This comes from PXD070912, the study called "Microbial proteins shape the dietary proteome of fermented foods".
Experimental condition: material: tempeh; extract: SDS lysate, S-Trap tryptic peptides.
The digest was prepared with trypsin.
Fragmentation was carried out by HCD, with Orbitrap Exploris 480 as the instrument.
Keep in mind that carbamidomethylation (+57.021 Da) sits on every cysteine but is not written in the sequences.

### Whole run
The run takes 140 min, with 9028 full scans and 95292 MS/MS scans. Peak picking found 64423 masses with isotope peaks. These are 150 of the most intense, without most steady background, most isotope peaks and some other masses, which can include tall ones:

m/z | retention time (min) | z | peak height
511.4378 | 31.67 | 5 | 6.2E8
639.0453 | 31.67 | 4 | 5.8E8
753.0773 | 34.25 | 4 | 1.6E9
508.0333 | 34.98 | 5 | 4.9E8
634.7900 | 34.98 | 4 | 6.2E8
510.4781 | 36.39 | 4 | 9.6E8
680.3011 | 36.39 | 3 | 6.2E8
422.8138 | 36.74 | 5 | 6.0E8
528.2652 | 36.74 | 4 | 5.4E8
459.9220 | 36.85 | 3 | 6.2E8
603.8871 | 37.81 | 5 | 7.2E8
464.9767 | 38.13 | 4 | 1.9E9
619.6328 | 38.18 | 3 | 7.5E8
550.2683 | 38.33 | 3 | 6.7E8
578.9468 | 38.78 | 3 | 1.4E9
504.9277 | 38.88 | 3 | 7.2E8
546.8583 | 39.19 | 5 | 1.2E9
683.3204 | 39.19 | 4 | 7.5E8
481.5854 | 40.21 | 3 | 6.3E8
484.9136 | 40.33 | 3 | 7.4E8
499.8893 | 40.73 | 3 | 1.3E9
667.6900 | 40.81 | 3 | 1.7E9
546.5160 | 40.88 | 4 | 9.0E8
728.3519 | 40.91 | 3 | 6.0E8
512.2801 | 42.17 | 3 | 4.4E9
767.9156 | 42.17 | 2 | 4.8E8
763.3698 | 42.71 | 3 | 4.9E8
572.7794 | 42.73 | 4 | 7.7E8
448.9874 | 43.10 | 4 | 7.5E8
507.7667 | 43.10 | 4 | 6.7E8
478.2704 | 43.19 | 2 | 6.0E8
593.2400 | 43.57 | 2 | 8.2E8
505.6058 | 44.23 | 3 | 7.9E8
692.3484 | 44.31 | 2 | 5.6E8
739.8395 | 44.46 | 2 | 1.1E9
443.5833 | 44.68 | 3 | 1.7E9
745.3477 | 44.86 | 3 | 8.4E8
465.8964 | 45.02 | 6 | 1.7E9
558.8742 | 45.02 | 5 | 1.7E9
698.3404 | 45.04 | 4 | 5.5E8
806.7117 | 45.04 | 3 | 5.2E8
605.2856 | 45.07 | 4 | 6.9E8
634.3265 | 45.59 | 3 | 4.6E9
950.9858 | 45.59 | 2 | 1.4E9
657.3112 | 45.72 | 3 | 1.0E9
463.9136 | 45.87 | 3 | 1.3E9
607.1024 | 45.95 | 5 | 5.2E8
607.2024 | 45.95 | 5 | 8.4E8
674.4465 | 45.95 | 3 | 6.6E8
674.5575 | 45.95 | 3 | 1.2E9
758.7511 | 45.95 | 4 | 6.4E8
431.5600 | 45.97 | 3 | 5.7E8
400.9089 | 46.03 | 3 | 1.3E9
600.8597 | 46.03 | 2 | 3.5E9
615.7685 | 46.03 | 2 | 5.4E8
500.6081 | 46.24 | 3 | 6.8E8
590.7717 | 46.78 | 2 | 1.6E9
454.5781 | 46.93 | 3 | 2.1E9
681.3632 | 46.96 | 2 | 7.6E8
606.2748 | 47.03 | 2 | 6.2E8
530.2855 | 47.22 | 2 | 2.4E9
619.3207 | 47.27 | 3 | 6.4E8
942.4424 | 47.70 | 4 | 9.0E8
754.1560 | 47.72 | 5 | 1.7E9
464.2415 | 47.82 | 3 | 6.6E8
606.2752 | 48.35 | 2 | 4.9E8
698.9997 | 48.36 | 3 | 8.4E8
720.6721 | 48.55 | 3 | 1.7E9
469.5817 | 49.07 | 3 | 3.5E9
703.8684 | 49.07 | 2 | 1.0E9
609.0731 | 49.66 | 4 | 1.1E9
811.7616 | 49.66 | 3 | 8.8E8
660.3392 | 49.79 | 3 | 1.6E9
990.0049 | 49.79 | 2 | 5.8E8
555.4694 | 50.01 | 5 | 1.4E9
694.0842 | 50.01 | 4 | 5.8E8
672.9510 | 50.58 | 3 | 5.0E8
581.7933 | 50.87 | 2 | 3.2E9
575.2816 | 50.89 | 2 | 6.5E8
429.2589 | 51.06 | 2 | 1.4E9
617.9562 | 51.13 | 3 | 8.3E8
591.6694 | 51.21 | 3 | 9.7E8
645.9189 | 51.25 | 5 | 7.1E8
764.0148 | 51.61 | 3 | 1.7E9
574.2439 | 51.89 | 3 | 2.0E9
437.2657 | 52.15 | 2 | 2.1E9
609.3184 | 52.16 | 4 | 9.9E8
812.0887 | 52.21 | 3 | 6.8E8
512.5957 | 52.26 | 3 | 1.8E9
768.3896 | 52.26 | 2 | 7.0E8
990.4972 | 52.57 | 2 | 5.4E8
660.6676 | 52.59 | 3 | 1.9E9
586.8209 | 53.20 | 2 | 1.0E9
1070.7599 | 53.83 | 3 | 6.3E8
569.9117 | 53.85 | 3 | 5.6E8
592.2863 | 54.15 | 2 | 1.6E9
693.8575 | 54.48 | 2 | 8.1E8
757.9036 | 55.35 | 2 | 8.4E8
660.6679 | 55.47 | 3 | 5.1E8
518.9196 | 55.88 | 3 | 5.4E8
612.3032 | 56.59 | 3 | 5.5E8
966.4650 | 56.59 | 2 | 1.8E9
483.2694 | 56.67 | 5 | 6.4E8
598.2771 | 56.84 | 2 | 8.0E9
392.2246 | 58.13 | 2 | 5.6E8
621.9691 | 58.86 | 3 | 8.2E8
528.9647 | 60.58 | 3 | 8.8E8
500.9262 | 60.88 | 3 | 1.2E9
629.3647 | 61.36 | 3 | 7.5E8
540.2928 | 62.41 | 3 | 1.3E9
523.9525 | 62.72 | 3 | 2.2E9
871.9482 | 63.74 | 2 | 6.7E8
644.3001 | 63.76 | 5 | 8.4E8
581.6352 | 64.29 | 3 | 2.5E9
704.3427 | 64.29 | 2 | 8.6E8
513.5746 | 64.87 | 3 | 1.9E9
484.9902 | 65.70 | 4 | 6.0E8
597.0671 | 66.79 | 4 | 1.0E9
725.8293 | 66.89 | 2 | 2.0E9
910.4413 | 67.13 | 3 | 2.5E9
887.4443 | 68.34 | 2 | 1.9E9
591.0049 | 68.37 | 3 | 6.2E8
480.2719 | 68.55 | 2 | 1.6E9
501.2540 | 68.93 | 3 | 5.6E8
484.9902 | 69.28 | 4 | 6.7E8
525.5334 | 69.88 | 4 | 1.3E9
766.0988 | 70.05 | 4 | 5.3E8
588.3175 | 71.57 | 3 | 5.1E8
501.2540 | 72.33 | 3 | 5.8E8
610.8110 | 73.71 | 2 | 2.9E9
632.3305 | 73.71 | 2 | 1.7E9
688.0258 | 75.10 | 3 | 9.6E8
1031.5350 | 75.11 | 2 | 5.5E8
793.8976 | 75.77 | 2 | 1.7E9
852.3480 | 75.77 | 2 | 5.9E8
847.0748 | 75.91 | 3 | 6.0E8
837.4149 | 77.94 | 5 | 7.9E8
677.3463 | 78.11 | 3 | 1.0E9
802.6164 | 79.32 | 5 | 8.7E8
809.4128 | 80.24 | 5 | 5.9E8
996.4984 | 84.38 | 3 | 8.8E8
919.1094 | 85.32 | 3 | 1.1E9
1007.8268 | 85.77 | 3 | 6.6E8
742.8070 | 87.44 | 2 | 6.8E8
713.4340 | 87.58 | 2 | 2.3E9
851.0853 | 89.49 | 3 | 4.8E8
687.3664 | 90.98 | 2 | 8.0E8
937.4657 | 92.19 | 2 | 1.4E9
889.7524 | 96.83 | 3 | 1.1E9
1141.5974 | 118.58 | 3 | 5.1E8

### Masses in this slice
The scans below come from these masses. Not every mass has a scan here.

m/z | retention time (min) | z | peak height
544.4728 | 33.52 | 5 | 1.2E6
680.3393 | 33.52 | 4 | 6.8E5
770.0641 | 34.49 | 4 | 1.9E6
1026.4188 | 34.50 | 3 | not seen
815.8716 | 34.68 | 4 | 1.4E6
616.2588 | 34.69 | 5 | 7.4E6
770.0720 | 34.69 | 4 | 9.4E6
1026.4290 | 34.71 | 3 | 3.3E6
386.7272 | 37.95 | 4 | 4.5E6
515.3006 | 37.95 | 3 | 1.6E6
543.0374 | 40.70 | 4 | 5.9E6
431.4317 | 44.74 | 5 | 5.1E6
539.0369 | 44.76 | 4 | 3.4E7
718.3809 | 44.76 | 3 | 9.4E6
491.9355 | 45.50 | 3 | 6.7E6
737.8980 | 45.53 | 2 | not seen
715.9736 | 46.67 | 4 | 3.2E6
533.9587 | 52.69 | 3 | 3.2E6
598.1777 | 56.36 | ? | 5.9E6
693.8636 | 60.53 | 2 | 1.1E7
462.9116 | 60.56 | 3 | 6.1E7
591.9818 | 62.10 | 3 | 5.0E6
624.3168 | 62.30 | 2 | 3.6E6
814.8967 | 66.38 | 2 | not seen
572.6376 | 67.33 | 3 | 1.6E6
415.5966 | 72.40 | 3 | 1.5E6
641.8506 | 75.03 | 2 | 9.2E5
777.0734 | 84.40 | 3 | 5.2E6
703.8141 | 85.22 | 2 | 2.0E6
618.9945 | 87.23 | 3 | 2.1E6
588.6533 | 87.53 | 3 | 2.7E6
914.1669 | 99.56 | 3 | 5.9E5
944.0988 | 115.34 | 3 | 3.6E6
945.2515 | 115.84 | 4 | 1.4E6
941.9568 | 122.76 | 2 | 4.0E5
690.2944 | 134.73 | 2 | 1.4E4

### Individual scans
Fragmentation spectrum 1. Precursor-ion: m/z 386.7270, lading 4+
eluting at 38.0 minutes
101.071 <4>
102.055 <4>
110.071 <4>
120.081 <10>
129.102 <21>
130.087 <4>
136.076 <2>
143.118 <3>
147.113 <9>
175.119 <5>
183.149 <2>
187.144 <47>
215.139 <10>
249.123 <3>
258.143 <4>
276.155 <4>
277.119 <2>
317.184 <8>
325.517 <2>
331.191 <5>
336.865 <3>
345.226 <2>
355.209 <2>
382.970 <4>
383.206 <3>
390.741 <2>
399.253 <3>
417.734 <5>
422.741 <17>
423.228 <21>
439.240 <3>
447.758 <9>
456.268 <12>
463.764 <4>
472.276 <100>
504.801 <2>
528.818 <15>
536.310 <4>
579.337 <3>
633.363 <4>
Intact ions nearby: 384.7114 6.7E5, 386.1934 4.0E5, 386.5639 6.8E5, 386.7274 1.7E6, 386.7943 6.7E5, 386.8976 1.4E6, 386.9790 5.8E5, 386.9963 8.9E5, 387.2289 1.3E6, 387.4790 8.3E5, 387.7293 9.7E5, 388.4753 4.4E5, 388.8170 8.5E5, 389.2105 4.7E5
Fragment annotation:
mz,ion
147.113,y1 +K
276.155,y2 +E
423.228,y3 +F
536.310,y4 +L
633.363,y5 +P
317.184,y5(2+)
129.102,b2(2+) +KK
399.253,b7(2+)
456.268,b8(2+) +N
504.801,b9(2+) +P
336.865,b9(3+)
130.087,y1-17
258.143,y2-18
390.741,b7-17(2+)
447.758,b8-17(2+)
102.055,imm(E)
120.081,imm(F)
Likeliest peptide: KKPEKVSNPLFEK (0.99)

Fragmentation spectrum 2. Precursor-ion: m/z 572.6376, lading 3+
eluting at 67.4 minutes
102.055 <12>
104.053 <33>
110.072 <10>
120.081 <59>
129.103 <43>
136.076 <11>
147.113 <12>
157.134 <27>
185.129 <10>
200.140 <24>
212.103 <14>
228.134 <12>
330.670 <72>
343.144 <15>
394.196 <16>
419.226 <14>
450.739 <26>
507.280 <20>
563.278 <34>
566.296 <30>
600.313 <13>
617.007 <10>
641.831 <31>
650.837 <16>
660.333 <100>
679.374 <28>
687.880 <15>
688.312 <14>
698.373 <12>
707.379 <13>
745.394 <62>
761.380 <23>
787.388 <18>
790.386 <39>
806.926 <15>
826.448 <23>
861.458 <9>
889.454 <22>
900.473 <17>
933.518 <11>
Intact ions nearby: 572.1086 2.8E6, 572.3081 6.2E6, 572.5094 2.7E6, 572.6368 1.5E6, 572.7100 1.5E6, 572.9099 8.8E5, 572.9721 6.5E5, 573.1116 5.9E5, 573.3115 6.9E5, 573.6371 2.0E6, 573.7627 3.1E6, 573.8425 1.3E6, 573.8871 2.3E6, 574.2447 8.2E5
Fragment annotation:
mz,ion
147.113,y1 +K
419.226,y4 +ANS
566.296,y5 +F
679.374,y6 +L
826.448,y7 +F
790.386,b7
889.454,b8 +V
129.103,y1-18
861.458,a8
120.081,imm(F)
Likeliest peptide: FVRGDSQVFLFANSK isolated at M+1 (0.90)

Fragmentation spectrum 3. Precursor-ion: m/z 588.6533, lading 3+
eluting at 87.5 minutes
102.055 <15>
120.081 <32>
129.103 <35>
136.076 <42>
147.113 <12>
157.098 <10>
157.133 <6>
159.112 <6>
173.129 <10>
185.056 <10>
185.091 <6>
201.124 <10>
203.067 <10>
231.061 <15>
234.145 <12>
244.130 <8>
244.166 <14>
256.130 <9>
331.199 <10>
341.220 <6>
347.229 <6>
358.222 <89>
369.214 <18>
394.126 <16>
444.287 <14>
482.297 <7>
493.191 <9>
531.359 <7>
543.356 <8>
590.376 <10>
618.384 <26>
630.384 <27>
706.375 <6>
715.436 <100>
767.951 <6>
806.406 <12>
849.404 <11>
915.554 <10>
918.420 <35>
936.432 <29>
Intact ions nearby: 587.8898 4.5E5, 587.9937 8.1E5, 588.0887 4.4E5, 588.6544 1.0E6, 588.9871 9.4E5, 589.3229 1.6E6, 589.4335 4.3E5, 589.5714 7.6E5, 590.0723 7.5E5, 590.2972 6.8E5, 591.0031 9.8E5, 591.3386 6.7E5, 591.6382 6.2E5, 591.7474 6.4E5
Fragment annotation:
mz,ion
147.113,y1 +K
234.145,y2 +S
347.229,y3 +I
618.384,y6 +SAL
715.436,y7 +P
358.222,y7(2+)
915.554,y9 +SI
231.061,b2 +DD
394.126,b3 +Y
493.191,b4 +V
849.404,b7 +DKI
936.432,b8 +S
129.103,y1-18
918.420,b8-18
203.067,a2
157.098,PS-28 internal
173.129,IS-28 internal
185.091,PS internal
201.124,IS internal
244.130,DK internal
256.130,PSA internal
369.214,IPSA internal
482.297,PSALI internal
136.076,imm(Y)
Likeliest peptide: DDYVDKISIPSALISK (0.99)

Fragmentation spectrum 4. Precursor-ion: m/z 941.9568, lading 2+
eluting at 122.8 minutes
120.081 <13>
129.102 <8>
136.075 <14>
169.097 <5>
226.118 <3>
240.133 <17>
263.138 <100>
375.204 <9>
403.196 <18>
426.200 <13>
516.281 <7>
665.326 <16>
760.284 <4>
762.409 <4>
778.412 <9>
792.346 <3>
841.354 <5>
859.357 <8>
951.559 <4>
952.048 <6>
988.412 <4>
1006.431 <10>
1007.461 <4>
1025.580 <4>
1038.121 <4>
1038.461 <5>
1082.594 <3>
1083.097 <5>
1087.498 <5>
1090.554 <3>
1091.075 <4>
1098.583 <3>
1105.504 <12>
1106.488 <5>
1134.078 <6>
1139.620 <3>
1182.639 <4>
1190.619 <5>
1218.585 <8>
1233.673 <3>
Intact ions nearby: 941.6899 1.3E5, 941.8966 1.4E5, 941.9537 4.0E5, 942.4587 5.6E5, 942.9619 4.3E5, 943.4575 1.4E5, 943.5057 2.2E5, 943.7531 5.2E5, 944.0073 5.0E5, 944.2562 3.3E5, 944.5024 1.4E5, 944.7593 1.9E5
Fragment annotation:
mz,ion
263.138,y2 +PF
426.200,y3 +Y
665.326,y6 +PAA
778.412,y7 +I
760.284,b7
859.357,b8 +V
1006.431,b9 +F
1105.504,b10 +V
1218.585,b11 +I
841.354,b8-18
988.412,b9-18
1087.498,b10-18
169.097,PA internal
240.133,PAA internal
403.196,PAAY internal
120.081,imm(F)
136.075,imm(Y)
Likeliest peptide: AELSEDDVFVIPAAYPF (0.90)

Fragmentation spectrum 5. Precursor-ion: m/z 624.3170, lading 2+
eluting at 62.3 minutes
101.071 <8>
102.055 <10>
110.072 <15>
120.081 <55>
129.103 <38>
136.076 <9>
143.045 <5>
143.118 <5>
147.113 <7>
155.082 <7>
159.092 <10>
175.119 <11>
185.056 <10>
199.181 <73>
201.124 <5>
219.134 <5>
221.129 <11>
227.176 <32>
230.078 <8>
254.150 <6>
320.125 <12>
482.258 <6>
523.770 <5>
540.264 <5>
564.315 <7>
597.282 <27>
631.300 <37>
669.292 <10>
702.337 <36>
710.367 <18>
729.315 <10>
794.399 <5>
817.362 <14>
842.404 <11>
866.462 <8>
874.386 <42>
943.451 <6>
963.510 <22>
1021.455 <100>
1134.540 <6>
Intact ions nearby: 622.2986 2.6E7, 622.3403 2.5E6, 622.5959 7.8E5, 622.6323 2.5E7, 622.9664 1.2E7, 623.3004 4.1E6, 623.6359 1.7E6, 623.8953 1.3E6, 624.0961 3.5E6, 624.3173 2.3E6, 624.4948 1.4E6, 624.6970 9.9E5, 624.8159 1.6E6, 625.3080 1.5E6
Fragment annotation:
mz,ion
175.119,y1 +R
631.300,y5
702.337,y6 +A
817.362,y7 +D
874.386,y8 +G
1021.455,y9 +F
1134.540,y10 +I
227.176,b2 +II
199.181,a2
320.125,FGD internal
120.081,imm(F)
Likeliest peptide: IIFGDAPNNMR (0.99)

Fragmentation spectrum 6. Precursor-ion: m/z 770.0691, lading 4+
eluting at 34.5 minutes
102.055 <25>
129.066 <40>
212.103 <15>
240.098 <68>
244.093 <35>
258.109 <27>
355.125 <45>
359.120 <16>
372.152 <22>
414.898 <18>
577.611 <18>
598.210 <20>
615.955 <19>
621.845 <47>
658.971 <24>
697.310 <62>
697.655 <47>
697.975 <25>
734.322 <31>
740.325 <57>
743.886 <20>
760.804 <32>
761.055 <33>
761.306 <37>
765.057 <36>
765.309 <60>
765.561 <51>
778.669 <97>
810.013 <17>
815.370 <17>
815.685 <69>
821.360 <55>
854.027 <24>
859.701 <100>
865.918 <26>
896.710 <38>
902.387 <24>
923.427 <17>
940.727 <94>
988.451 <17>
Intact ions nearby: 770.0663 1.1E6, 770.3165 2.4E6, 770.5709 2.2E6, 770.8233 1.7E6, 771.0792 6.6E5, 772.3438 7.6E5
Fragment annotation:
mz,ion
621.845,y9(2+)
414.898,y9(3+)
743.886,y11(2+) +ED
865.918,y13(2+) +ED
577.611,y13(3+)
923.427,y14(2+) +D
615.955,y14(3+)
658.971,y15(3+) +E
697.310,y16(3+) +D
740.325,y17(3+) +E
778.669,y18(3+) +D
821.360,y19(3+) +Q
859.701,y20(3+) +D
902.387,y21(3+) +Q
940.727,y22(3+) +D
258.109,b2 +EQ
240.098,b2-18
355.125,b3-18
598.210,b5-18
102.055,a1
765.561,parent-18(4+)
244.093,QD internal
359.120,DQD internal
372.152,QDQ internal
Likeliest peptide: EQDQDQDEDEDEDEDQPRKSREWR (0.99)

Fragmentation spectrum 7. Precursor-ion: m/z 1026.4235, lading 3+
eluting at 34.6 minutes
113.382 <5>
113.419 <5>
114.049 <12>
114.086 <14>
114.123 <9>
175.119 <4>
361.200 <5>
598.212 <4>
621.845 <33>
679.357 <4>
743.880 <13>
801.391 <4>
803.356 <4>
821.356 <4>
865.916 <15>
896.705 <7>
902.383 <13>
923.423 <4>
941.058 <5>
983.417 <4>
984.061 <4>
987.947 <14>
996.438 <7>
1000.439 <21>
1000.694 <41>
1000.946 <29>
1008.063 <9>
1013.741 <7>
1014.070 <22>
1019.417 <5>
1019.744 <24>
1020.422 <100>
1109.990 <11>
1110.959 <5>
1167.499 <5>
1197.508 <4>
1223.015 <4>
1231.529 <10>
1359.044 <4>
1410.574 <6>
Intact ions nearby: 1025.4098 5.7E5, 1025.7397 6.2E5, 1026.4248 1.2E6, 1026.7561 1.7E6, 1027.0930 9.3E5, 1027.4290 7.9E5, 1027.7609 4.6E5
Same neutral mass as scan 6, at another charge and at about the same time. The peaks in common include scan 6's y9(2+), y11(2+), y13(2+), y14(2+) and y21(3+).
Fragment annotation:
mz,ion
175.119,y1 +R
361.200,y2 +W
621.845,y9(2+)
679.357,y10(2+) +D
743.880,y11(2+) +E
801.391,y12(2+) +D
865.916,y13(2+) +E
923.423,y14(2+) +D
987.947,y15(2+) +E
1109.990,y17(2+) +ED
1167.499,y18(2+) +D
1231.529,y19(2+) +Q
902.383,y21(3+) +QD
1410.574,y22(2+) +D
983.417,y23(3+) +Q
1359.044,b22(2+)
1223.015,y19-17(2+)
598.212,b5-18
1020.422,parent-18(3+)
Likeliest peptide: EQDQDQDEDEDEDEDQPRKSREWR (0.99)

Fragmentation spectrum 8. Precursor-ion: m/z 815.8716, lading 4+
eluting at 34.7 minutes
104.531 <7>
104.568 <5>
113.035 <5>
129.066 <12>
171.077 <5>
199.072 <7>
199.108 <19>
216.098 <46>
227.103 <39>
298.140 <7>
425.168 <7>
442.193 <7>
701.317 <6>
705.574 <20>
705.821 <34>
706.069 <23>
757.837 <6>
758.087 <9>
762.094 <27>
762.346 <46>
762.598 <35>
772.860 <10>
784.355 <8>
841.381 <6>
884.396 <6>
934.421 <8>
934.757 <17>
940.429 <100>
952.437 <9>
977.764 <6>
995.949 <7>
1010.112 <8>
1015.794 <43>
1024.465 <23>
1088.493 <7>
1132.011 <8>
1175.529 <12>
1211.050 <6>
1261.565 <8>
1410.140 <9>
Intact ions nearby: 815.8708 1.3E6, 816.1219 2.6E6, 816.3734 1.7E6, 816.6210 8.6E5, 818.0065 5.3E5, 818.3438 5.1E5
Fragment annotation:
mz,ion
952.437,y17(2+)
995.949,y18(2+) +S
1024.465,y19(2+) +G
1088.493,y20(2+) +Q
1132.011,y21(2+) +S
1175.529,y22(2+) +S
1211.050,y23(2+) +A
1261.565,y24(2+) +T
841.381,y24(3+)
884.396,y25(3+) +E
1410.140,y27(2+) +PA
940.429,y27(3+)
1015.794,y29(3+) +PE
762.094,y29(4+)
216.098,b2 +TN
442.193,b4 +PE
199.072,b2-17
425.168,b4-17
199.108,PE-28 internal
227.103,PE internal
298.140,EPA internal
762.346,y29(4+) 13C
762.598,y29(4+) 13C2
Likeliest peptide: TNPEPAETASSQGSGENEENKEKEESSAPAR (0.90)

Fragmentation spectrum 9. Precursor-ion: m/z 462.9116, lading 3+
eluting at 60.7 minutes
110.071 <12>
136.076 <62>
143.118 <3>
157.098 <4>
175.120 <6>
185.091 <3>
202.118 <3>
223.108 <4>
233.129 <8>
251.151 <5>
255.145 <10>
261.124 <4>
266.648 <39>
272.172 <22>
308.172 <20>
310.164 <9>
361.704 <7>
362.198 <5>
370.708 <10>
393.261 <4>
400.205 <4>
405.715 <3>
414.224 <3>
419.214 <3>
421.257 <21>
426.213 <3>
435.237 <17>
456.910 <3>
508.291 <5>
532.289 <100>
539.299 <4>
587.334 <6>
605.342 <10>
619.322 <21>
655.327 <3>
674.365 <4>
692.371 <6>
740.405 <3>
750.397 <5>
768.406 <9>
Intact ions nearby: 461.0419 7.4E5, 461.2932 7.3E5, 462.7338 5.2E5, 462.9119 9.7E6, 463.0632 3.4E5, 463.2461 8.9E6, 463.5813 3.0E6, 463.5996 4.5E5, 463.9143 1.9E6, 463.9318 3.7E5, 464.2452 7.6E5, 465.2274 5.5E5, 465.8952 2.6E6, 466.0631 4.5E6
Fragment annotation:
mz,ion
175.120,y1 +R
272.172,y2 +P
435.237,y3 +Y
532.289,y4 +P
266.648,y4(2+)
619.322,y5 +S
310.164,y5(2+)
308.172,b3 +GLH
421.257,b4 +L
605.342,b6 +PS
768.406,b7 +Y
255.145,y2-17
587.334,b6-18
750.397,b7-18
419.214,b8-18(2+)
143.118,a2
393.261,a4
456.910,parent-18(3+)
157.098,PS-28 internal
185.091,PS internal
233.129,PY-28 internal
251.151,LH internal
261.124,PY internal
110.071,imm(H)
136.076,imm(Y)
Likeliest peptide: GLHLPSYSPYPR (0.99)

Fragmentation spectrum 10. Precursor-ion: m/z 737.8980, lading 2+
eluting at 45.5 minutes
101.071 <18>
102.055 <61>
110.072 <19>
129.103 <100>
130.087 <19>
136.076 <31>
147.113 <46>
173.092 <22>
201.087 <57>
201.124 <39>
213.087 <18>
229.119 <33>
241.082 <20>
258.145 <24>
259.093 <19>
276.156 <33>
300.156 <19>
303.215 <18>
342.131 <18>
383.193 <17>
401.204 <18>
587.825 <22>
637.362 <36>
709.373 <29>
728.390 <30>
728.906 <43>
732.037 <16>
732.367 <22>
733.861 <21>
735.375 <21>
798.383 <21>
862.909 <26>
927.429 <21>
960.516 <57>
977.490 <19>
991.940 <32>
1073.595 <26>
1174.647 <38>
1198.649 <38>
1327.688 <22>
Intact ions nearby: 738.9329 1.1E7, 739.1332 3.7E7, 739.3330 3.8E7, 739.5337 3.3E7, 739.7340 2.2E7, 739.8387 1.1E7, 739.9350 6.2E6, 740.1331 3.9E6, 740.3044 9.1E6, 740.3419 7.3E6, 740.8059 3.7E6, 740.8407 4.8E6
Fragment annotation:
mz,ion
147.113,y1 +K
276.156,y2 +E
960.516,y8
1073.595,y9 +L
1174.647,y10 +T
587.825,y10(2+)
637.362,y11(2+) +V
201.087,b2 +AE
300.156,b3 +V
401.204,b4 +T
1198.649,b11
1327.688,b12 +E
129.103,y1-18
130.087,y1-17
258.145,y2-18
383.193,b4-18
173.092,a2
728.390,parent-18(2+)
201.124,VT internal
229.119,EV internal
241.082,EE-18 internal
259.093,EE internal
101.071,imm(Q)
102.055,imm(E)
Likeliest peptide: AEVTLGTRQLEEK isolated at M+1 (0.99)

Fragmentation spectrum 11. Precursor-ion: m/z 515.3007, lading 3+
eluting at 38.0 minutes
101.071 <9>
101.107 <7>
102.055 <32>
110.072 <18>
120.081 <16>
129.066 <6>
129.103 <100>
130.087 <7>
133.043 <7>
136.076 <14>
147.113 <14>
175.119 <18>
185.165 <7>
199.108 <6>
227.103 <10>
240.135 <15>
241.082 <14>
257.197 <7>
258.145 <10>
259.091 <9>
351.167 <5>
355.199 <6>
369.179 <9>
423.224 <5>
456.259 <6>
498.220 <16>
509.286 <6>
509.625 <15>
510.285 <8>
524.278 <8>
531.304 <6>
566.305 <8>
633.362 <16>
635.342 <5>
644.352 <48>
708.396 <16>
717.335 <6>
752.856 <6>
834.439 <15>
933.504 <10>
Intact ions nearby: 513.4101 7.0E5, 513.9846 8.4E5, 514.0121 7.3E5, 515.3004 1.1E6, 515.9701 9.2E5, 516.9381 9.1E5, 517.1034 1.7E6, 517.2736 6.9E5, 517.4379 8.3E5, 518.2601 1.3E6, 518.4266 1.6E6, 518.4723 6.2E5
Same neutral mass as scan 1, at another charge and at about the same time. Recurring here: that scan's b2(2+), y1, y3 and y5.
Fragment annotation:
mz,ion
147.113,y1 +K
423.224,y3 +FE
633.362,y5 +PL
834.439,y7 +SN
933.504,y8 +V
531.304,y9(2+) +K
644.352,y11(2+) +PE
708.396,y12(2+) +K
257.197,b2 +KK
129.103,b2(2+)
130.087,y1-17
258.145,y2-18
635.342,y11-18(2+)
101.107,a1
509.625,parent-17(3+)
199.108,PE-28 internal
227.103,PE internal
355.199,KPE internal
102.055,imm(E)
120.081,imm(F)
Likeliest peptide: KKPEKVSNPLFEK (0.99)

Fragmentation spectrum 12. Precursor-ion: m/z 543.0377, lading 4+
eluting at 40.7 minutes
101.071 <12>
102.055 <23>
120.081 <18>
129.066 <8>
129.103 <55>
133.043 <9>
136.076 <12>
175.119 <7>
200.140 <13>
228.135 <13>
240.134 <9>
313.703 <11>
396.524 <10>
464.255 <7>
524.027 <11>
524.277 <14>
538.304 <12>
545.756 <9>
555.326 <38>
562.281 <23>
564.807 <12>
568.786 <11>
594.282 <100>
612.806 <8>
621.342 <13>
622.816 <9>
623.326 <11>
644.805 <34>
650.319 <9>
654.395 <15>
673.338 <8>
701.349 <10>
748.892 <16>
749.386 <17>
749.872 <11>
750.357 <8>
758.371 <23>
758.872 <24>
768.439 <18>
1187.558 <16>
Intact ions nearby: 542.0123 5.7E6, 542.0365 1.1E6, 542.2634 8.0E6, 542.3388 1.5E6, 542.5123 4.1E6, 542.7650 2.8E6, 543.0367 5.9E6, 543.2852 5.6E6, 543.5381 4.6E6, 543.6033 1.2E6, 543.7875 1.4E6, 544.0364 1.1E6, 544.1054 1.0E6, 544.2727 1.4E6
Fragment annotation:
mz,ion
673.338,y5
545.756,y8(2+) +CEK
1187.558,y9 +P
594.282,y9(2+)
396.524,y9(3+)
644.805,y10(2+) +T
701.349,y11(2+) +L
758.371,y12(2+) +N
555.326,b5
654.395,b6 +V
768.439,b7 +N
129.103,y1-18
562.281,y9-64(2+)
612.806,y10-64(2+)
240.134,b2-17
120.081,b2-18(2+)
538.304,b5-17
200.140,NL-28 internal
228.135,NL internal
101.071,imm(Q)
102.055,imm(E)
133.043,imm(C(cam))
758.872,y12(2+) 13C
Likeliest peptide: KQLQGVNLTPCEKHIM(+15.99)EK (0.90)

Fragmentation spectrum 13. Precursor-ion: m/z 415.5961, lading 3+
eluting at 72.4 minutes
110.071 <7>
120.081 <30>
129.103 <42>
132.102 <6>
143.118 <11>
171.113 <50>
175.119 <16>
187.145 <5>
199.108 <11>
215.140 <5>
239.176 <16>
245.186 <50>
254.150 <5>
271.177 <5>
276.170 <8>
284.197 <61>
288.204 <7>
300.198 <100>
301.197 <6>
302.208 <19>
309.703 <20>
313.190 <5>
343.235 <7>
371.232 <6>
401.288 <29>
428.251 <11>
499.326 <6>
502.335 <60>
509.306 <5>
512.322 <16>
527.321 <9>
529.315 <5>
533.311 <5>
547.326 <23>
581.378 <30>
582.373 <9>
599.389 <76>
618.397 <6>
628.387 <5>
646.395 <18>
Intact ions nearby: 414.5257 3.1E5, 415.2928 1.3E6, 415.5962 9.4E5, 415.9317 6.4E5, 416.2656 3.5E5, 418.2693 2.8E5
Fragment annotation:
mz,ion
175.119,y1 +R
288.204,y2 +I
401.288,y3 +L
502.335,y4 +T
599.389,y5 +P
300.198,y5(2+)
276.170,b2 +FK
547.326,b5 +LTG
646.395,b6 +V
271.177,y2-17
581.378,y5-18
529.315,b5-18
628.387,b6-18
527.321,b10-17(2+)
618.397,a6
171.113,PT-28 internal
187.145,LT-28 internal
199.108,PT internal
215.140,LT internal
254.150,GVP internal
343.235,KLT internal
371.232,LTGV internal
120.081,imm(F)
Likeliest peptide: FKLTGVPTLIR (0.99)

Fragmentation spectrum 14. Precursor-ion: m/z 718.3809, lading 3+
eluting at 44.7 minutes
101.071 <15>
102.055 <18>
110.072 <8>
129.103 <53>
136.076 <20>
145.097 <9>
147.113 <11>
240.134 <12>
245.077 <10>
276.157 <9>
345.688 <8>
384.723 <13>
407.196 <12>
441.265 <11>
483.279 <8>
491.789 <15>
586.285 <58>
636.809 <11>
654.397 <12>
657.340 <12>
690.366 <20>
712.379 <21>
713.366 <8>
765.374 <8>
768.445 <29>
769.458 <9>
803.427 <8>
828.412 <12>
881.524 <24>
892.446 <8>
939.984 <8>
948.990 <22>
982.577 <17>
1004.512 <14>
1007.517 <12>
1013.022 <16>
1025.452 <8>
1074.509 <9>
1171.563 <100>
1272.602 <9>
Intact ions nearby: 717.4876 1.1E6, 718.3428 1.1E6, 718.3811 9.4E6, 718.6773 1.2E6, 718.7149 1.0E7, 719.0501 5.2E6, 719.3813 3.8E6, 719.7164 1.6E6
Relative to scan 12, this peptide measures about 16.00 Da lighter. Shared peaks include that scan's b6 and b7. Moved by the same mass, divided by the ion's charge: scan 12's y5 to 657.340, y9 to 1171.563, y9(2+) to 586.285, y10(2+) to 636.809.
Fragment annotation:
mz,ion
147.113,y1 +K
276.157,y2 +E
407.196,y3 +M
657.340,y5 +HI
1074.509,y8 +CEK
1171.563,y9 +P
586.285,y9(2+)
1272.602,y10 +T
636.809,y10(2+)
828.412,y14(2+)
892.446,y15(2+) +Q
948.990,y16(2+) +L
1013.022,y17(2+) +Q
654.397,b6
768.445,b7 +N
384.723,b7(2+)
881.524,b8 +L
441.265,b8(2+)
982.577,b9 +T
491.789,b9(2+)
129.103,y1-18
939.984,y16-18(2+)
1004.512,y17-17(2+)
240.134,b2-17
483.279,b9-17(2+)
712.379,parent-18(3+)
765.374,PCEKHI internal
101.071,imm(Q)
102.055,imm(E)
110.072,imm(H)
Likeliest peptide: KQLQGVNLTPCEKHIMEK (0.99)

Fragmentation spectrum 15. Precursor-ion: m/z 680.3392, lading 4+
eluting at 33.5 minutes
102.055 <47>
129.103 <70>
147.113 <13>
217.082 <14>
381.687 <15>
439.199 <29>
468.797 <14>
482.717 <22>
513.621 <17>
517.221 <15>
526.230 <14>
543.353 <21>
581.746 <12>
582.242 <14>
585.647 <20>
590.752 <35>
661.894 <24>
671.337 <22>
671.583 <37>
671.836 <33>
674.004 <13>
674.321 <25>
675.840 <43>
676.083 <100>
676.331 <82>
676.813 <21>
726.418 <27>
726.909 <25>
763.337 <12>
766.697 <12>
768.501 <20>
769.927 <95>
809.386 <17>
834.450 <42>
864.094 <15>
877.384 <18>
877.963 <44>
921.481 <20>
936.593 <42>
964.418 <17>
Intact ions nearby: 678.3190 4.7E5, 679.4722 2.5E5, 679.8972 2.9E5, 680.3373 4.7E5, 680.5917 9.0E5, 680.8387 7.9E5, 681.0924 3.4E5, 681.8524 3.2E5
Fragment annotation:
mz,ion
147.113,y1 +K
543.353,y5
768.501,y7 +PK
936.593,y9 +PA
468.797,y9(2+)
661.894,y12(2+) +EEK
726.418,y13(2+) +E
769.927,y14(2+) +S
513.621,y14(3+)
834.450,y15(2+) +E
877.963,y16(2+) +S
585.647,y16(3+)
921.481,y17(2+) +S
864.094,y24(3+)
129.103,b2(2+) +KK
381.687,b7(2+)
877.384,b8 +D
439.199,b8(2+)
964.418,b9 +S
482.717,b9(2+)
526.230,b10(2+) +S
590.752,b11(2+) +E
517.221,b10-18(2+)
581.746,b11-18(2+)
582.242,b11-17(2+)
675.840,parent-18(4+)
676.083,parent-17(4+)
217.082,ES internal
102.055,imm(E)
676.331,parent-17(4+) 13C
Likeliest peptide: KKESSSDDSSESEEEKPAPKPVLSK (0.99)

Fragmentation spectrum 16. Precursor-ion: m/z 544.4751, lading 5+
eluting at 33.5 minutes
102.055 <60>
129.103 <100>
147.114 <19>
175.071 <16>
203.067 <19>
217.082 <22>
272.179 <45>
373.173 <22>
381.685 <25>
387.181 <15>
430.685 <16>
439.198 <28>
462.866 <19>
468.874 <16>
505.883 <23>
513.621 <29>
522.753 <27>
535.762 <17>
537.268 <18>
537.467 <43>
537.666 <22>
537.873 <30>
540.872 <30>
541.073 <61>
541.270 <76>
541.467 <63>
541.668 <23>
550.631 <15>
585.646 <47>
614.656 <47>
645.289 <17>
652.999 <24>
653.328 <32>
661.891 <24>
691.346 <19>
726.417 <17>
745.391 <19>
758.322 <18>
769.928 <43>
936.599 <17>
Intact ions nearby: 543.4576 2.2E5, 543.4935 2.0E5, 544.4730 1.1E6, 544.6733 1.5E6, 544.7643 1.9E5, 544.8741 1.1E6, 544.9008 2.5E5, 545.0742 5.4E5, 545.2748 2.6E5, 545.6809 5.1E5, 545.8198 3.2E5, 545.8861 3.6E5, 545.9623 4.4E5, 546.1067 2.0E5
Same neutral mass as scan 15, in a different charge state and at about the same time. Recurring here: scan 15's b8(2+), y1, y9, y12(2+), y13(2+), y14(2+), y14(3+) and y16(3+).
Fragment annotation:
mz,ion
147.114,y1 +K
272.179,y5(2+)
936.599,y9
661.891,y12(2+) +EEK
726.417,y13(2+) +E
769.928,y14(2+) +S
513.621,y14(3+)
585.646,y16(3+) +SE
614.656,y17(3+) +S
652.999,y18(3+) +D
691.346,y19(3+) +D
129.103,b2(2+) +KK
381.685,b7(2+)
439.198,b8(2+) +D
373.173,b7-17(2+)
430.685,b8-17(2+)
540.872,parent-18(5+)
541.073,parent-17(5+)
175.071,SS internal
203.067,SD internal
217.082,ES internal
102.055,imm(E)
541.270,parent-17(5+) 13C
541.467,parent-17(5+) 13C2
541.668,parent-17(5+) 13C3
653.328,y18(3+) 13C
Likeliest peptide: KKESSSDDSSESEEEKPAPKPVLSK (0.90)

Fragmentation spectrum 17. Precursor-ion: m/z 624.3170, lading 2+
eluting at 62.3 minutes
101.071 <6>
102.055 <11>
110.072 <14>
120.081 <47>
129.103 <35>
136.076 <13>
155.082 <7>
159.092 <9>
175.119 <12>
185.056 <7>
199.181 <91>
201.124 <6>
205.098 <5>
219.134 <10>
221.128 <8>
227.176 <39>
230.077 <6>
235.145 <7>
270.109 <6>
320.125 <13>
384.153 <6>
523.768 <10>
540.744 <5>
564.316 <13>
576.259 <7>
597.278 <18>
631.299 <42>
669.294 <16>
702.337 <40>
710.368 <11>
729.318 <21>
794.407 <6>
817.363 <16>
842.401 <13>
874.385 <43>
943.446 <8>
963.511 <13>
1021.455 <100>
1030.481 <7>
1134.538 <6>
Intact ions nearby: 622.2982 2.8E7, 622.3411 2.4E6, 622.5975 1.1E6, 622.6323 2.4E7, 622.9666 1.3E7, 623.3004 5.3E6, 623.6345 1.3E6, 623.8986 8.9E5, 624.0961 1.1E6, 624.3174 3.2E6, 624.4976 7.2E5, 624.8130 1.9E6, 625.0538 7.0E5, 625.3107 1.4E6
Same precursor as scan 5 and at about the same time. Recurring here: scan 5's b2, y1, y5, y6, y7, y8, y9 and y10.
Fragment annotation:
mz,ion
175.119,y1 +R
631.299,y5
702.337,y6 +A
817.363,y7 +D
874.385,y8 +G
1021.455,y9 +F
1134.538,y10 +I
227.176,b2 +II
199.181,a2
205.098,FG internal
320.125,FGD internal
120.081,imm(F)
Likeliest peptide: IIFGDAPNNMR (0.99)

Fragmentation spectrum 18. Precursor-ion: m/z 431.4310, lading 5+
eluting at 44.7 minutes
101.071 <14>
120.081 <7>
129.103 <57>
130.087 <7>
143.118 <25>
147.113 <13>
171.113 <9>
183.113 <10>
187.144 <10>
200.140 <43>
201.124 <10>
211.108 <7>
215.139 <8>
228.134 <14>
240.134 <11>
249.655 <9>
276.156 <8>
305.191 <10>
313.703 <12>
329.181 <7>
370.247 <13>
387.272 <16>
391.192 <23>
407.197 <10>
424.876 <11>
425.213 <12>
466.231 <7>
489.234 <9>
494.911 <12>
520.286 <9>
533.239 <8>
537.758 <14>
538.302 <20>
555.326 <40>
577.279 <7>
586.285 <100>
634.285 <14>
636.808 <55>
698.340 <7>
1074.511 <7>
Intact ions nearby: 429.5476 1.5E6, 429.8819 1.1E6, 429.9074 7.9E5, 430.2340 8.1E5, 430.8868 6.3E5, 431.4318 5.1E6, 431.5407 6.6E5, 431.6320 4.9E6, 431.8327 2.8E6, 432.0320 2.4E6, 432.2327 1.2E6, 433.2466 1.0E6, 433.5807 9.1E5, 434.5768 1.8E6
The same neutral mass as scan 14, in a different charge state and at about the same time. The peaks in common include that scan's y1, y2, y3, y8, y9(2+) and y10(2+).
Fragment annotation:
mz,ion
147.113,y1 +K
276.156,y2 +E
407.197,y3 +M
520.286,y4 +I
1074.511,y8
537.758,y8(2+)
586.285,y9(2+) +P
391.192,y9(3+)
636.808,y10(2+) +T
424.876,y10(3+)
370.247,b3 +KQL
249.655,b4(2+) +Q
555.326,b5 +G
129.103,y1-18
130.087,y1-17
577.279,y9-18(2+)
240.134,b2-17
120.081,b2-18(2+)
538.302,b5-17
187.144,LT-28 internal
200.140,NL-28 internal
215.139,LT internal
228.134,NL internal
329.181,NLT internal
101.071,imm(Q)
425.213,y10(3+) 13C
Likeliest peptide: KQLQGVNLTPCEKHIMEK (0.99)

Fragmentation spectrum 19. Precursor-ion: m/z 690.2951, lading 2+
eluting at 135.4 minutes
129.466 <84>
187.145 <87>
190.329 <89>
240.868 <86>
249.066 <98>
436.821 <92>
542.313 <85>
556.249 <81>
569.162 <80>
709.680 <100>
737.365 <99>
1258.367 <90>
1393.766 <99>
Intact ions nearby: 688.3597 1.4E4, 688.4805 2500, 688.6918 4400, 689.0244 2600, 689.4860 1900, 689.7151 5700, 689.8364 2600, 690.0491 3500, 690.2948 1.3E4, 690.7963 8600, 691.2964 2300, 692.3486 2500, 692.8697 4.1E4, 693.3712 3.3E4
Fragment annotation: no ion series assigned
Likeliest peptide: not identified

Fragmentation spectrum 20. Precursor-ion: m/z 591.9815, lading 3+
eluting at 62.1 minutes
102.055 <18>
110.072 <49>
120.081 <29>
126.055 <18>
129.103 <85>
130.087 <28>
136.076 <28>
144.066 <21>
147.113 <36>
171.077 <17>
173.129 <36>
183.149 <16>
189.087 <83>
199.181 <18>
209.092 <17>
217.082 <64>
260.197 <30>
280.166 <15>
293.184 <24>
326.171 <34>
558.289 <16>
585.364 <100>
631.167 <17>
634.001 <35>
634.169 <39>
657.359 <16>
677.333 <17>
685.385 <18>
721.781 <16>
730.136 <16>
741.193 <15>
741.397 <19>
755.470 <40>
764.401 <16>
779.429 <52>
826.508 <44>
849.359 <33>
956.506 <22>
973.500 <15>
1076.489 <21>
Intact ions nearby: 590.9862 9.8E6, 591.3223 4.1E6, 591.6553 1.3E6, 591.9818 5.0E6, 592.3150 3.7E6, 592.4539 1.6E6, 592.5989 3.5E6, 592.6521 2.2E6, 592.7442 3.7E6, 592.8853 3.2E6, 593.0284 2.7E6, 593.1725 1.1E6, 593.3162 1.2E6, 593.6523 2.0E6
Fragment annotation:
mz,ion
147.113,y1 +K
260.197,y2 +L
585.364,y5 +PID
293.184,y5(2+)
755.470,y7 +GL
826.508,y8 +A
779.429,y15(2+)
217.082,b2 +SE
849.359,b8
1076.489,b11 +VAG
129.103,y1-18
130.087,y1-17
189.087,a2
326.171,PID internal
102.055,imm(E)
Likeliest peptide: SESSSNKEVAGLPIDLK (0.99)

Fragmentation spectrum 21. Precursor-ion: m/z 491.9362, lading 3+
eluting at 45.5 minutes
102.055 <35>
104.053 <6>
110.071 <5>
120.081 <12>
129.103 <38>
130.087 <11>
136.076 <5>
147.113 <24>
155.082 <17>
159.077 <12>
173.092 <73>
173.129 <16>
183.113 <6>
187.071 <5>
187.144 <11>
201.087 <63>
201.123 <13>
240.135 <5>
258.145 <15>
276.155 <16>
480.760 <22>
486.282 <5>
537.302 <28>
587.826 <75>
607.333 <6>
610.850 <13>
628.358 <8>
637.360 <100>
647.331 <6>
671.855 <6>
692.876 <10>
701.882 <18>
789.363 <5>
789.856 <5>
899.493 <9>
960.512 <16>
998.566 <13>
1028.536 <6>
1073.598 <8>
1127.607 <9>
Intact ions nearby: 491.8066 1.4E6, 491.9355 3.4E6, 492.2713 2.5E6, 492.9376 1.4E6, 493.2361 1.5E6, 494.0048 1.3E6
Fragment annotation:
mz,ion
147.113,y1 +K
276.155,y2 +E
960.512,y8
480.760,y8(2+)
1073.598,y9 +L
537.302,y9(2+)
587.826,y10(2+) +T
637.360,y11(2+) +V
701.882,y12(2+) +E
201.087,b2 +AE
129.103,y1-18
130.087,y1-17
258.145,y2-18
628.358,y11-18(2+)
692.876,y12-18(2+)
173.092,a2
159.077,GT internal
173.129,VT-28 internal
183.113,VT-18 internal
201.123,VT internal
102.055,imm(E)
Likeliest peptide: AEVTLGTRQLEEK (0.99)

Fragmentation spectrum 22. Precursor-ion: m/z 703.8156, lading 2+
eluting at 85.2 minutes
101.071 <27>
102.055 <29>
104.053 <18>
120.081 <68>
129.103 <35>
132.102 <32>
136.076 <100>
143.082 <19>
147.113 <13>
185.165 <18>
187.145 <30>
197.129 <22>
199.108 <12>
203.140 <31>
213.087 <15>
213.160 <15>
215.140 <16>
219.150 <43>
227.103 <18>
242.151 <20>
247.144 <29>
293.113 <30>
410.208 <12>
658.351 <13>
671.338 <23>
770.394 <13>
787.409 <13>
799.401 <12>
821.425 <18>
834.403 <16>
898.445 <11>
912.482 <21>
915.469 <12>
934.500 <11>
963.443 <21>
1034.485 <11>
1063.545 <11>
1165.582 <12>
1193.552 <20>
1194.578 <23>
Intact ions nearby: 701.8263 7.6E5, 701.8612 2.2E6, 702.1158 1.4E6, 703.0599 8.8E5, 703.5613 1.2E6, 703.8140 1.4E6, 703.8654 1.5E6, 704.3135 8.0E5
Fragment annotation:
mz,ion
227.103,b2 +PE
199.108,a2
101.071,imm(Q)
102.055,imm(E)
104.053,imm(M)
Likeliest peptide: PEDAAMMQSAEAR (0.20); PTEDNQCWEVK isolated at M+1 (0.15)

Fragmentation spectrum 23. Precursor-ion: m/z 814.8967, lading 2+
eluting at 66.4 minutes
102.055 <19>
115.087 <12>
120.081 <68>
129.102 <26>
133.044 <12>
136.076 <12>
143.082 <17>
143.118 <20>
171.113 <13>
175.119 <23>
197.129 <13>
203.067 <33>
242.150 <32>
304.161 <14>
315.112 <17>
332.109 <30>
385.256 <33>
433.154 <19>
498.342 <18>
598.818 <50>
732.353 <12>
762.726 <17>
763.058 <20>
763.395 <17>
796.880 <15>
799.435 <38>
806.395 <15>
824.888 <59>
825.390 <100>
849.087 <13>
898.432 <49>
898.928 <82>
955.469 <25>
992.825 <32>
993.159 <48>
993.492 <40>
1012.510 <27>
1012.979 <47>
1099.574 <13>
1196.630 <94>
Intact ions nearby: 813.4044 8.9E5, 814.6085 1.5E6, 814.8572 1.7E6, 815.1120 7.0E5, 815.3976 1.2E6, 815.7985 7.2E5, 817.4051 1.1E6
Fragment annotation:
mz,ion
175.119,y1 +R
385.256,y3 +PL
498.342,y4 +I
799.435,y7 +DAD
1099.574,y10 +SNV
1196.630,y11 +P
598.818,y11(2+)
203.067,b2 +SD
332.109,b3 +E
433.154,b4 +T
102.055,imm(E)
Likeliest peptide: SDETPSNVDADIPLR (0.99)

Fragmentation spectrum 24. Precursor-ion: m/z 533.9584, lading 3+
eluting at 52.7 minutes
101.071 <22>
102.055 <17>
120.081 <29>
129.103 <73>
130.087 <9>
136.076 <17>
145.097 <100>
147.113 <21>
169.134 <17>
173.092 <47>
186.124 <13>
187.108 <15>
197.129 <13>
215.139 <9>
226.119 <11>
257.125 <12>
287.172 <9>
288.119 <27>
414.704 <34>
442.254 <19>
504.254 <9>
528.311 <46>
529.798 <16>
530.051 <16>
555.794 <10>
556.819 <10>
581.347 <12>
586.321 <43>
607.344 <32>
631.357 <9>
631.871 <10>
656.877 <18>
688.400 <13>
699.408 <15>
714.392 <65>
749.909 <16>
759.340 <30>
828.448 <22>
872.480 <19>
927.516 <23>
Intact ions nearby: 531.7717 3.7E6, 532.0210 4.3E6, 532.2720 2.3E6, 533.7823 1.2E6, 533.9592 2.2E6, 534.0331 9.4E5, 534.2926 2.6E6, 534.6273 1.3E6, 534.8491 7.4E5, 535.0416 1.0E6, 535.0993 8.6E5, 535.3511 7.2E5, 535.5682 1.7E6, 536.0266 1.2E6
Fragment annotation:
mz,ion
147.113,y1 +K
586.321,y5
699.408,y6 +L
828.448,y7 +E
927.516,y8 +V
528.311,y9(2+) +K
556.819,y10(2+) +G
607.344,y11(2+) +T
656.877,y12(2+) +V
714.392,y13(2+) +D
749.909,y14(2+) +A
173.092,b2 +TA
288.119,b3 +D
129.103,y1-18
130.087,y1-17
145.097,a2
186.124,GK internal
287.172,TGK internal
102.055,imm(E)
Likeliest peptide: TADVTGKVELPENVK (0.99)

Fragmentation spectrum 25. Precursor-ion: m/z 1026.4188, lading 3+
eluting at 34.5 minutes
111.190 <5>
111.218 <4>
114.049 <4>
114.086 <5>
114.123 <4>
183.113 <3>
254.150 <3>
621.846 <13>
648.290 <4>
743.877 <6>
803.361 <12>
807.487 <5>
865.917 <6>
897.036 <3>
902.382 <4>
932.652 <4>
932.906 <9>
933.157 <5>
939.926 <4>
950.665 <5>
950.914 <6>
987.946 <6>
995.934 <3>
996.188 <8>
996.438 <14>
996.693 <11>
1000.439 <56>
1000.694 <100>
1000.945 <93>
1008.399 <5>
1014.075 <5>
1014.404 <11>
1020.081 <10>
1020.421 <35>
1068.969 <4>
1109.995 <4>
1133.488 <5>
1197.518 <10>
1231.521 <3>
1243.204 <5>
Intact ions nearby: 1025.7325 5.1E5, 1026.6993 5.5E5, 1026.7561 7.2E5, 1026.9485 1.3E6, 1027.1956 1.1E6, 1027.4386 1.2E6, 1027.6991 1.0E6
Same neutral mass as scan 6, at another charge and at about the same time. Shared peaks include scan 6's y9(2+), y11(2+), y13(2+) and y21(3+).
Fragment annotation:
mz,ion
621.846,y9(2+)
743.877,y11(2+) +ED
865.917,y13(2+) +ED
987.946,y15(2+) +ED
1109.995,y17(2+) +ED
1231.521,y19(2+) +QD
902.382,y21(3+) +QD
1020.421,parent-18(3+)
Likeliest peptide: EQDQDQDEDEDEDEDQPRKSREWR (0.90)

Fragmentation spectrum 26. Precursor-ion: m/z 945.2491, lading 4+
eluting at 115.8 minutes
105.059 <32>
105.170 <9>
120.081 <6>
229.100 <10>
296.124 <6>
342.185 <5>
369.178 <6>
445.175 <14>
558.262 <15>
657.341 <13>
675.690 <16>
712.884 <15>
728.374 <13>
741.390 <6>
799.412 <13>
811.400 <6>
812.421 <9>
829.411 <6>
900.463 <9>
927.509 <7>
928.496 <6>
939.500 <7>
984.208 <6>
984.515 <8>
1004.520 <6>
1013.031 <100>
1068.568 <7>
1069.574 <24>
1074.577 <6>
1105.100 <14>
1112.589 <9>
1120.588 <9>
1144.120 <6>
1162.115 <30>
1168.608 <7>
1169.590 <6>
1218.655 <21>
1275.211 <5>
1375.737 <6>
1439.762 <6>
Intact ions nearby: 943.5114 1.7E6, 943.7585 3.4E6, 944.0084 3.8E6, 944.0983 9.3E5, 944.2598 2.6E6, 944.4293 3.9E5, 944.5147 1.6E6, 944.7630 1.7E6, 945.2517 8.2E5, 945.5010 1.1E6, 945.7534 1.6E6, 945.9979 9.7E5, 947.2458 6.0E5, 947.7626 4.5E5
Fragment annotation:
mz,ion
1013.031,y17(2+)
675.690,y17(3+)
1069.574,y18(2+) +L
1105.100,y19(2+) +A
1162.115,y20(2+) +N
1218.655,y21(2+) +L
1275.211,y22(2+) +L
1375.737,y24(2+) +NS
1439.762,y26(2+) +GA
445.175,b4
558.262,b5 +I
829.411,b8 +GTL
900.463,b9 +A
927.509,y8-17
1074.577,y9-17
1004.520,y17-17(2+)
296.124,b3-18
811.400,b8-18
229.100,PM internal
342.185,PMI internal
120.081,imm(F)
Likeliest peptide: DTPMIGTLAGANSLLNALPEEVIQHTFNLKSQQAR (0.90)

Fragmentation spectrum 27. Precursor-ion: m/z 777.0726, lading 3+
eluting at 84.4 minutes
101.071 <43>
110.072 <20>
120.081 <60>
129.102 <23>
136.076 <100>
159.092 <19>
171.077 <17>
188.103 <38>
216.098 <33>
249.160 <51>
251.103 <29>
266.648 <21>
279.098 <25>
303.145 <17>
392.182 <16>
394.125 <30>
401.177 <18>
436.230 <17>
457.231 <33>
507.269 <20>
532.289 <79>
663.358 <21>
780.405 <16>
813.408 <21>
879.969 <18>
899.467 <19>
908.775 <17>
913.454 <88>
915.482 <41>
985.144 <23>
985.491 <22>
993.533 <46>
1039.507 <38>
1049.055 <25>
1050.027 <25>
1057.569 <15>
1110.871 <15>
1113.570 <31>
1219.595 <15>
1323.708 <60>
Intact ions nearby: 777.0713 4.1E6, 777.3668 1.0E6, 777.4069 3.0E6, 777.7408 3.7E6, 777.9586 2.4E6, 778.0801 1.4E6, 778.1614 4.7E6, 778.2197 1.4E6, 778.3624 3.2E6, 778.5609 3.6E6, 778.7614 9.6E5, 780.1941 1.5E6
Fragment annotation:
mz,ion
303.145,y2 +HF
913.454,y8
457.231,y8(2+)
1113.570,y10 +SL
1323.708,y12 +PI
879.969,y17(2+)
915.482,y18(2+) +A
993.533,y20(2+) +GV
1057.569,y21(2+) +Q
216.098,b2 +NT
401.177,b4 +QG
1049.055,y21-17(2+)
780.405,b9-18
188.103,a2
101.071,imm(Q)
110.072,imm(H)
120.081,imm(F)
Likeliest peptide: NTQGVAGLGHAPISLPNQLASHF (0.90)

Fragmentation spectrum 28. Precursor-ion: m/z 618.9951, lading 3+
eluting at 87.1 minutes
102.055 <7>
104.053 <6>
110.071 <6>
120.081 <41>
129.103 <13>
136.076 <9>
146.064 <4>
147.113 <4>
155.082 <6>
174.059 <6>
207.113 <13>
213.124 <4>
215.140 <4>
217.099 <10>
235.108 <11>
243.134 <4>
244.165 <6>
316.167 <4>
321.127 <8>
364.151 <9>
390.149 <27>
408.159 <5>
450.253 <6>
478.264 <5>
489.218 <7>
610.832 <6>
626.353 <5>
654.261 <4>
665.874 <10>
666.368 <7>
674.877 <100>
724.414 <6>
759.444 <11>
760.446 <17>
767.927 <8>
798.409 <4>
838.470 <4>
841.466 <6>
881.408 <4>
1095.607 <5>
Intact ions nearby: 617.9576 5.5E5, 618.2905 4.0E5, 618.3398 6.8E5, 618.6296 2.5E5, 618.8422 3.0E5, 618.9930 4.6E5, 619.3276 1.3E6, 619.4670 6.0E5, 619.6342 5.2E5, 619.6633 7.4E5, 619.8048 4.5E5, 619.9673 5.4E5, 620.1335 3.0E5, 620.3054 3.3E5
Fragment annotation:
mz,ion
147.113,y1 +K
838.470,y8
1095.607,y11 +SGI
626.353,y13(2+) +GV
674.877,y14(2+) +P
724.414,y15(2+) +V
767.927,y16(2+) +S
841.466,y17(2+) +F
174.059,b1 +(+42.01)-M
321.127,b2 +F
408.159,b3 +S
129.103,y1-18
665.874,y14-18(2+)
666.368,y14-17(2+)
390.149,b3-18
489.218,b4-18
146.064,a1
155.082,PG internal
207.113,FS-28 internal
217.099,FS-18 internal
235.108,FS internal
104.053,imm(M)
110.071,imm(H)
120.081,imm(F)
Likeliest peptide: (+42.01)-MFSVPGVSGILNRGGGHK (0.90)

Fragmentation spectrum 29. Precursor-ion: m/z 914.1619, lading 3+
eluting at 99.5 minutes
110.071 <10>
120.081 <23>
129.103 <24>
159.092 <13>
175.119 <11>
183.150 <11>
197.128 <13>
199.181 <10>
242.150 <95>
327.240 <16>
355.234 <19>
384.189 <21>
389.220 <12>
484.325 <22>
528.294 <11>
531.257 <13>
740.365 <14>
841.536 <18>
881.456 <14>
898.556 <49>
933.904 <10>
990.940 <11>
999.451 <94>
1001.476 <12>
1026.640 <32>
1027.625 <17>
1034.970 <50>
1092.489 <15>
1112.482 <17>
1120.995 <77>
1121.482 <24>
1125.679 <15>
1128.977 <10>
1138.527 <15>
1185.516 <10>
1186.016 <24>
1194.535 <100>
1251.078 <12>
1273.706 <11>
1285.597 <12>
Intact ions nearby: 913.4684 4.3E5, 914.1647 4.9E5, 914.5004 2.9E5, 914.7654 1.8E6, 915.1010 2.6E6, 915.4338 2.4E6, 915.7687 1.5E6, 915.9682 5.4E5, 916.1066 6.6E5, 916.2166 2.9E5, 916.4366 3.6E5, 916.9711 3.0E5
Fragment annotation:
mz,ion
175.119,y1 +R
484.325,y4 +PIV
841.536,y7 +PFL
898.556,y8 +G
1125.679,y10 +VQ
120.081,imm(F)
Likeliest peptide: VKAGDSSLEELANATQVQGPFLPIVR isolated at M+1 (0.45); VKAGDSSLEELAN(+0.98)ATQVQGPFLPIVR (0.10)

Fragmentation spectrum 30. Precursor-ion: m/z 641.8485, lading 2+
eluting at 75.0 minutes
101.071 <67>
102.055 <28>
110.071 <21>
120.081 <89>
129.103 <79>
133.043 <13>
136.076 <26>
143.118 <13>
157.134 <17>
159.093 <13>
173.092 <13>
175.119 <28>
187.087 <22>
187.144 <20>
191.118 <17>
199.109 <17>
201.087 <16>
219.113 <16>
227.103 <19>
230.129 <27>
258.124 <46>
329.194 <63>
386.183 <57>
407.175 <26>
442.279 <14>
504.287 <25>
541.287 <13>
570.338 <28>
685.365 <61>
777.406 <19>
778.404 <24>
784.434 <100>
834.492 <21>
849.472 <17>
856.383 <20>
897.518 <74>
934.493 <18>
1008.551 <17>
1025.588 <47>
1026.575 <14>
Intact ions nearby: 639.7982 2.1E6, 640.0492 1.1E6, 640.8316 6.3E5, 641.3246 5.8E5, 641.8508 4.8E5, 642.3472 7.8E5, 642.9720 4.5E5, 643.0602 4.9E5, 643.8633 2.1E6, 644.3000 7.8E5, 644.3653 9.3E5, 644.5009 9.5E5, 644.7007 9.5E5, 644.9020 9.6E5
Fragment annotation:
mz,ion
175.119,y1 +R
329.194,y3 +PG
442.279,y4 +I
570.338,y5 +Q
685.365,y6 +D
784.434,y7 +V
897.518,y8 +I
258.124,b2 +AW
386.183,b3 +Q
1008.551,y9-17
504.287,y9-18(2+)
230.129,a2
101.071,imm(Q)
159.093,imm(W)
Likeliest peptide: AWQIVDQIPGR (0.99)

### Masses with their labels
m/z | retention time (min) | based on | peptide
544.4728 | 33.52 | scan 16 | KKESSSDDSSESEEEKPAPKPVLSK
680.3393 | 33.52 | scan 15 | KKESSSDDSSESEEEKPAPKPVLSK
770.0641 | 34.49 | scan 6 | EQDQDQDEDEDEDEDQPRKSREWR
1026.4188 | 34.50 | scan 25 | EQDQDQDEDEDEDEDQPRKSREWR
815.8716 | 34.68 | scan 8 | TNPEPAETASSQGSGENEENKEKEESSAPAR
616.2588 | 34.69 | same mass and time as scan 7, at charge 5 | EQDQDQDEDEDEDEDQPRKSREWR
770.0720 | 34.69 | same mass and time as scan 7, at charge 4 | EQDQDQDEDEDEDEDQPRKSREWR
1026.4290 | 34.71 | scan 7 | EQDQDQDEDEDEDEDQPRKSREWR
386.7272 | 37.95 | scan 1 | KKPEKVSNPLFEK
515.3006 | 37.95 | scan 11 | KKPEKVSNPLFEK
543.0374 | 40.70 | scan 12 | KQLQGVNLTPCEKHIM(+15.99)EK
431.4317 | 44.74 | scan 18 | KQLQGVNLTPCEKHIMEK
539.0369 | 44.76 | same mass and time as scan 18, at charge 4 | KQLQGVNLTPCEKHIMEK
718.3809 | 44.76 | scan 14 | KQLQGVNLTPCEKHIMEK
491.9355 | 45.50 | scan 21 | AEVTLGTRQLEEK
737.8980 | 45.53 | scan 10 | AEVTLGTRQLEEK isolated at M+1
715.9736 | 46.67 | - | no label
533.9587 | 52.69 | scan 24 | TADVTGKVELPENVK
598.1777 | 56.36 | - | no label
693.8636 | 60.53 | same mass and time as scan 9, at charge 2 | GLHLPSYSPYPR
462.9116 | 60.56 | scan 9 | GLHLPSYSPYPR
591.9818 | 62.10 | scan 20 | SESSSNKEVAGLPIDLK
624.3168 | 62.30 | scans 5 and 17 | IIFGDAPNNMR
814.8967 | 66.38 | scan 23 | SDETPSNVDADIPLR
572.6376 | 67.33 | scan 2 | FVRGDSQVFLFANSK isolated at M+1
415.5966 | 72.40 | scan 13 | FKLTGVPTLIR
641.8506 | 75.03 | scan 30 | AWQIVDQIPGR
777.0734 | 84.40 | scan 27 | NTQGVAGLGHAPISLPNQLASHF
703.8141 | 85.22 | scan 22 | PEDAAMMQSAEAR (only a guess)
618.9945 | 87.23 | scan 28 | (+42.01)-MFSVPGVSGILNRGGGHK
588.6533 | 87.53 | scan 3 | DDYVDKISIPSALISK
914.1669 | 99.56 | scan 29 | VKAGDSSLEELANATQVQGPFLPIVR isolated at M+1 (only a guess)
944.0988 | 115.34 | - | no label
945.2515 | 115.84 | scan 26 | DTPMIGTLAGANSLLNALPEEVIQHTFNLKSQQAR
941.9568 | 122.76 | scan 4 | AELSEDDVFVIPAAYPF
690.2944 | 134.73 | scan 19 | no label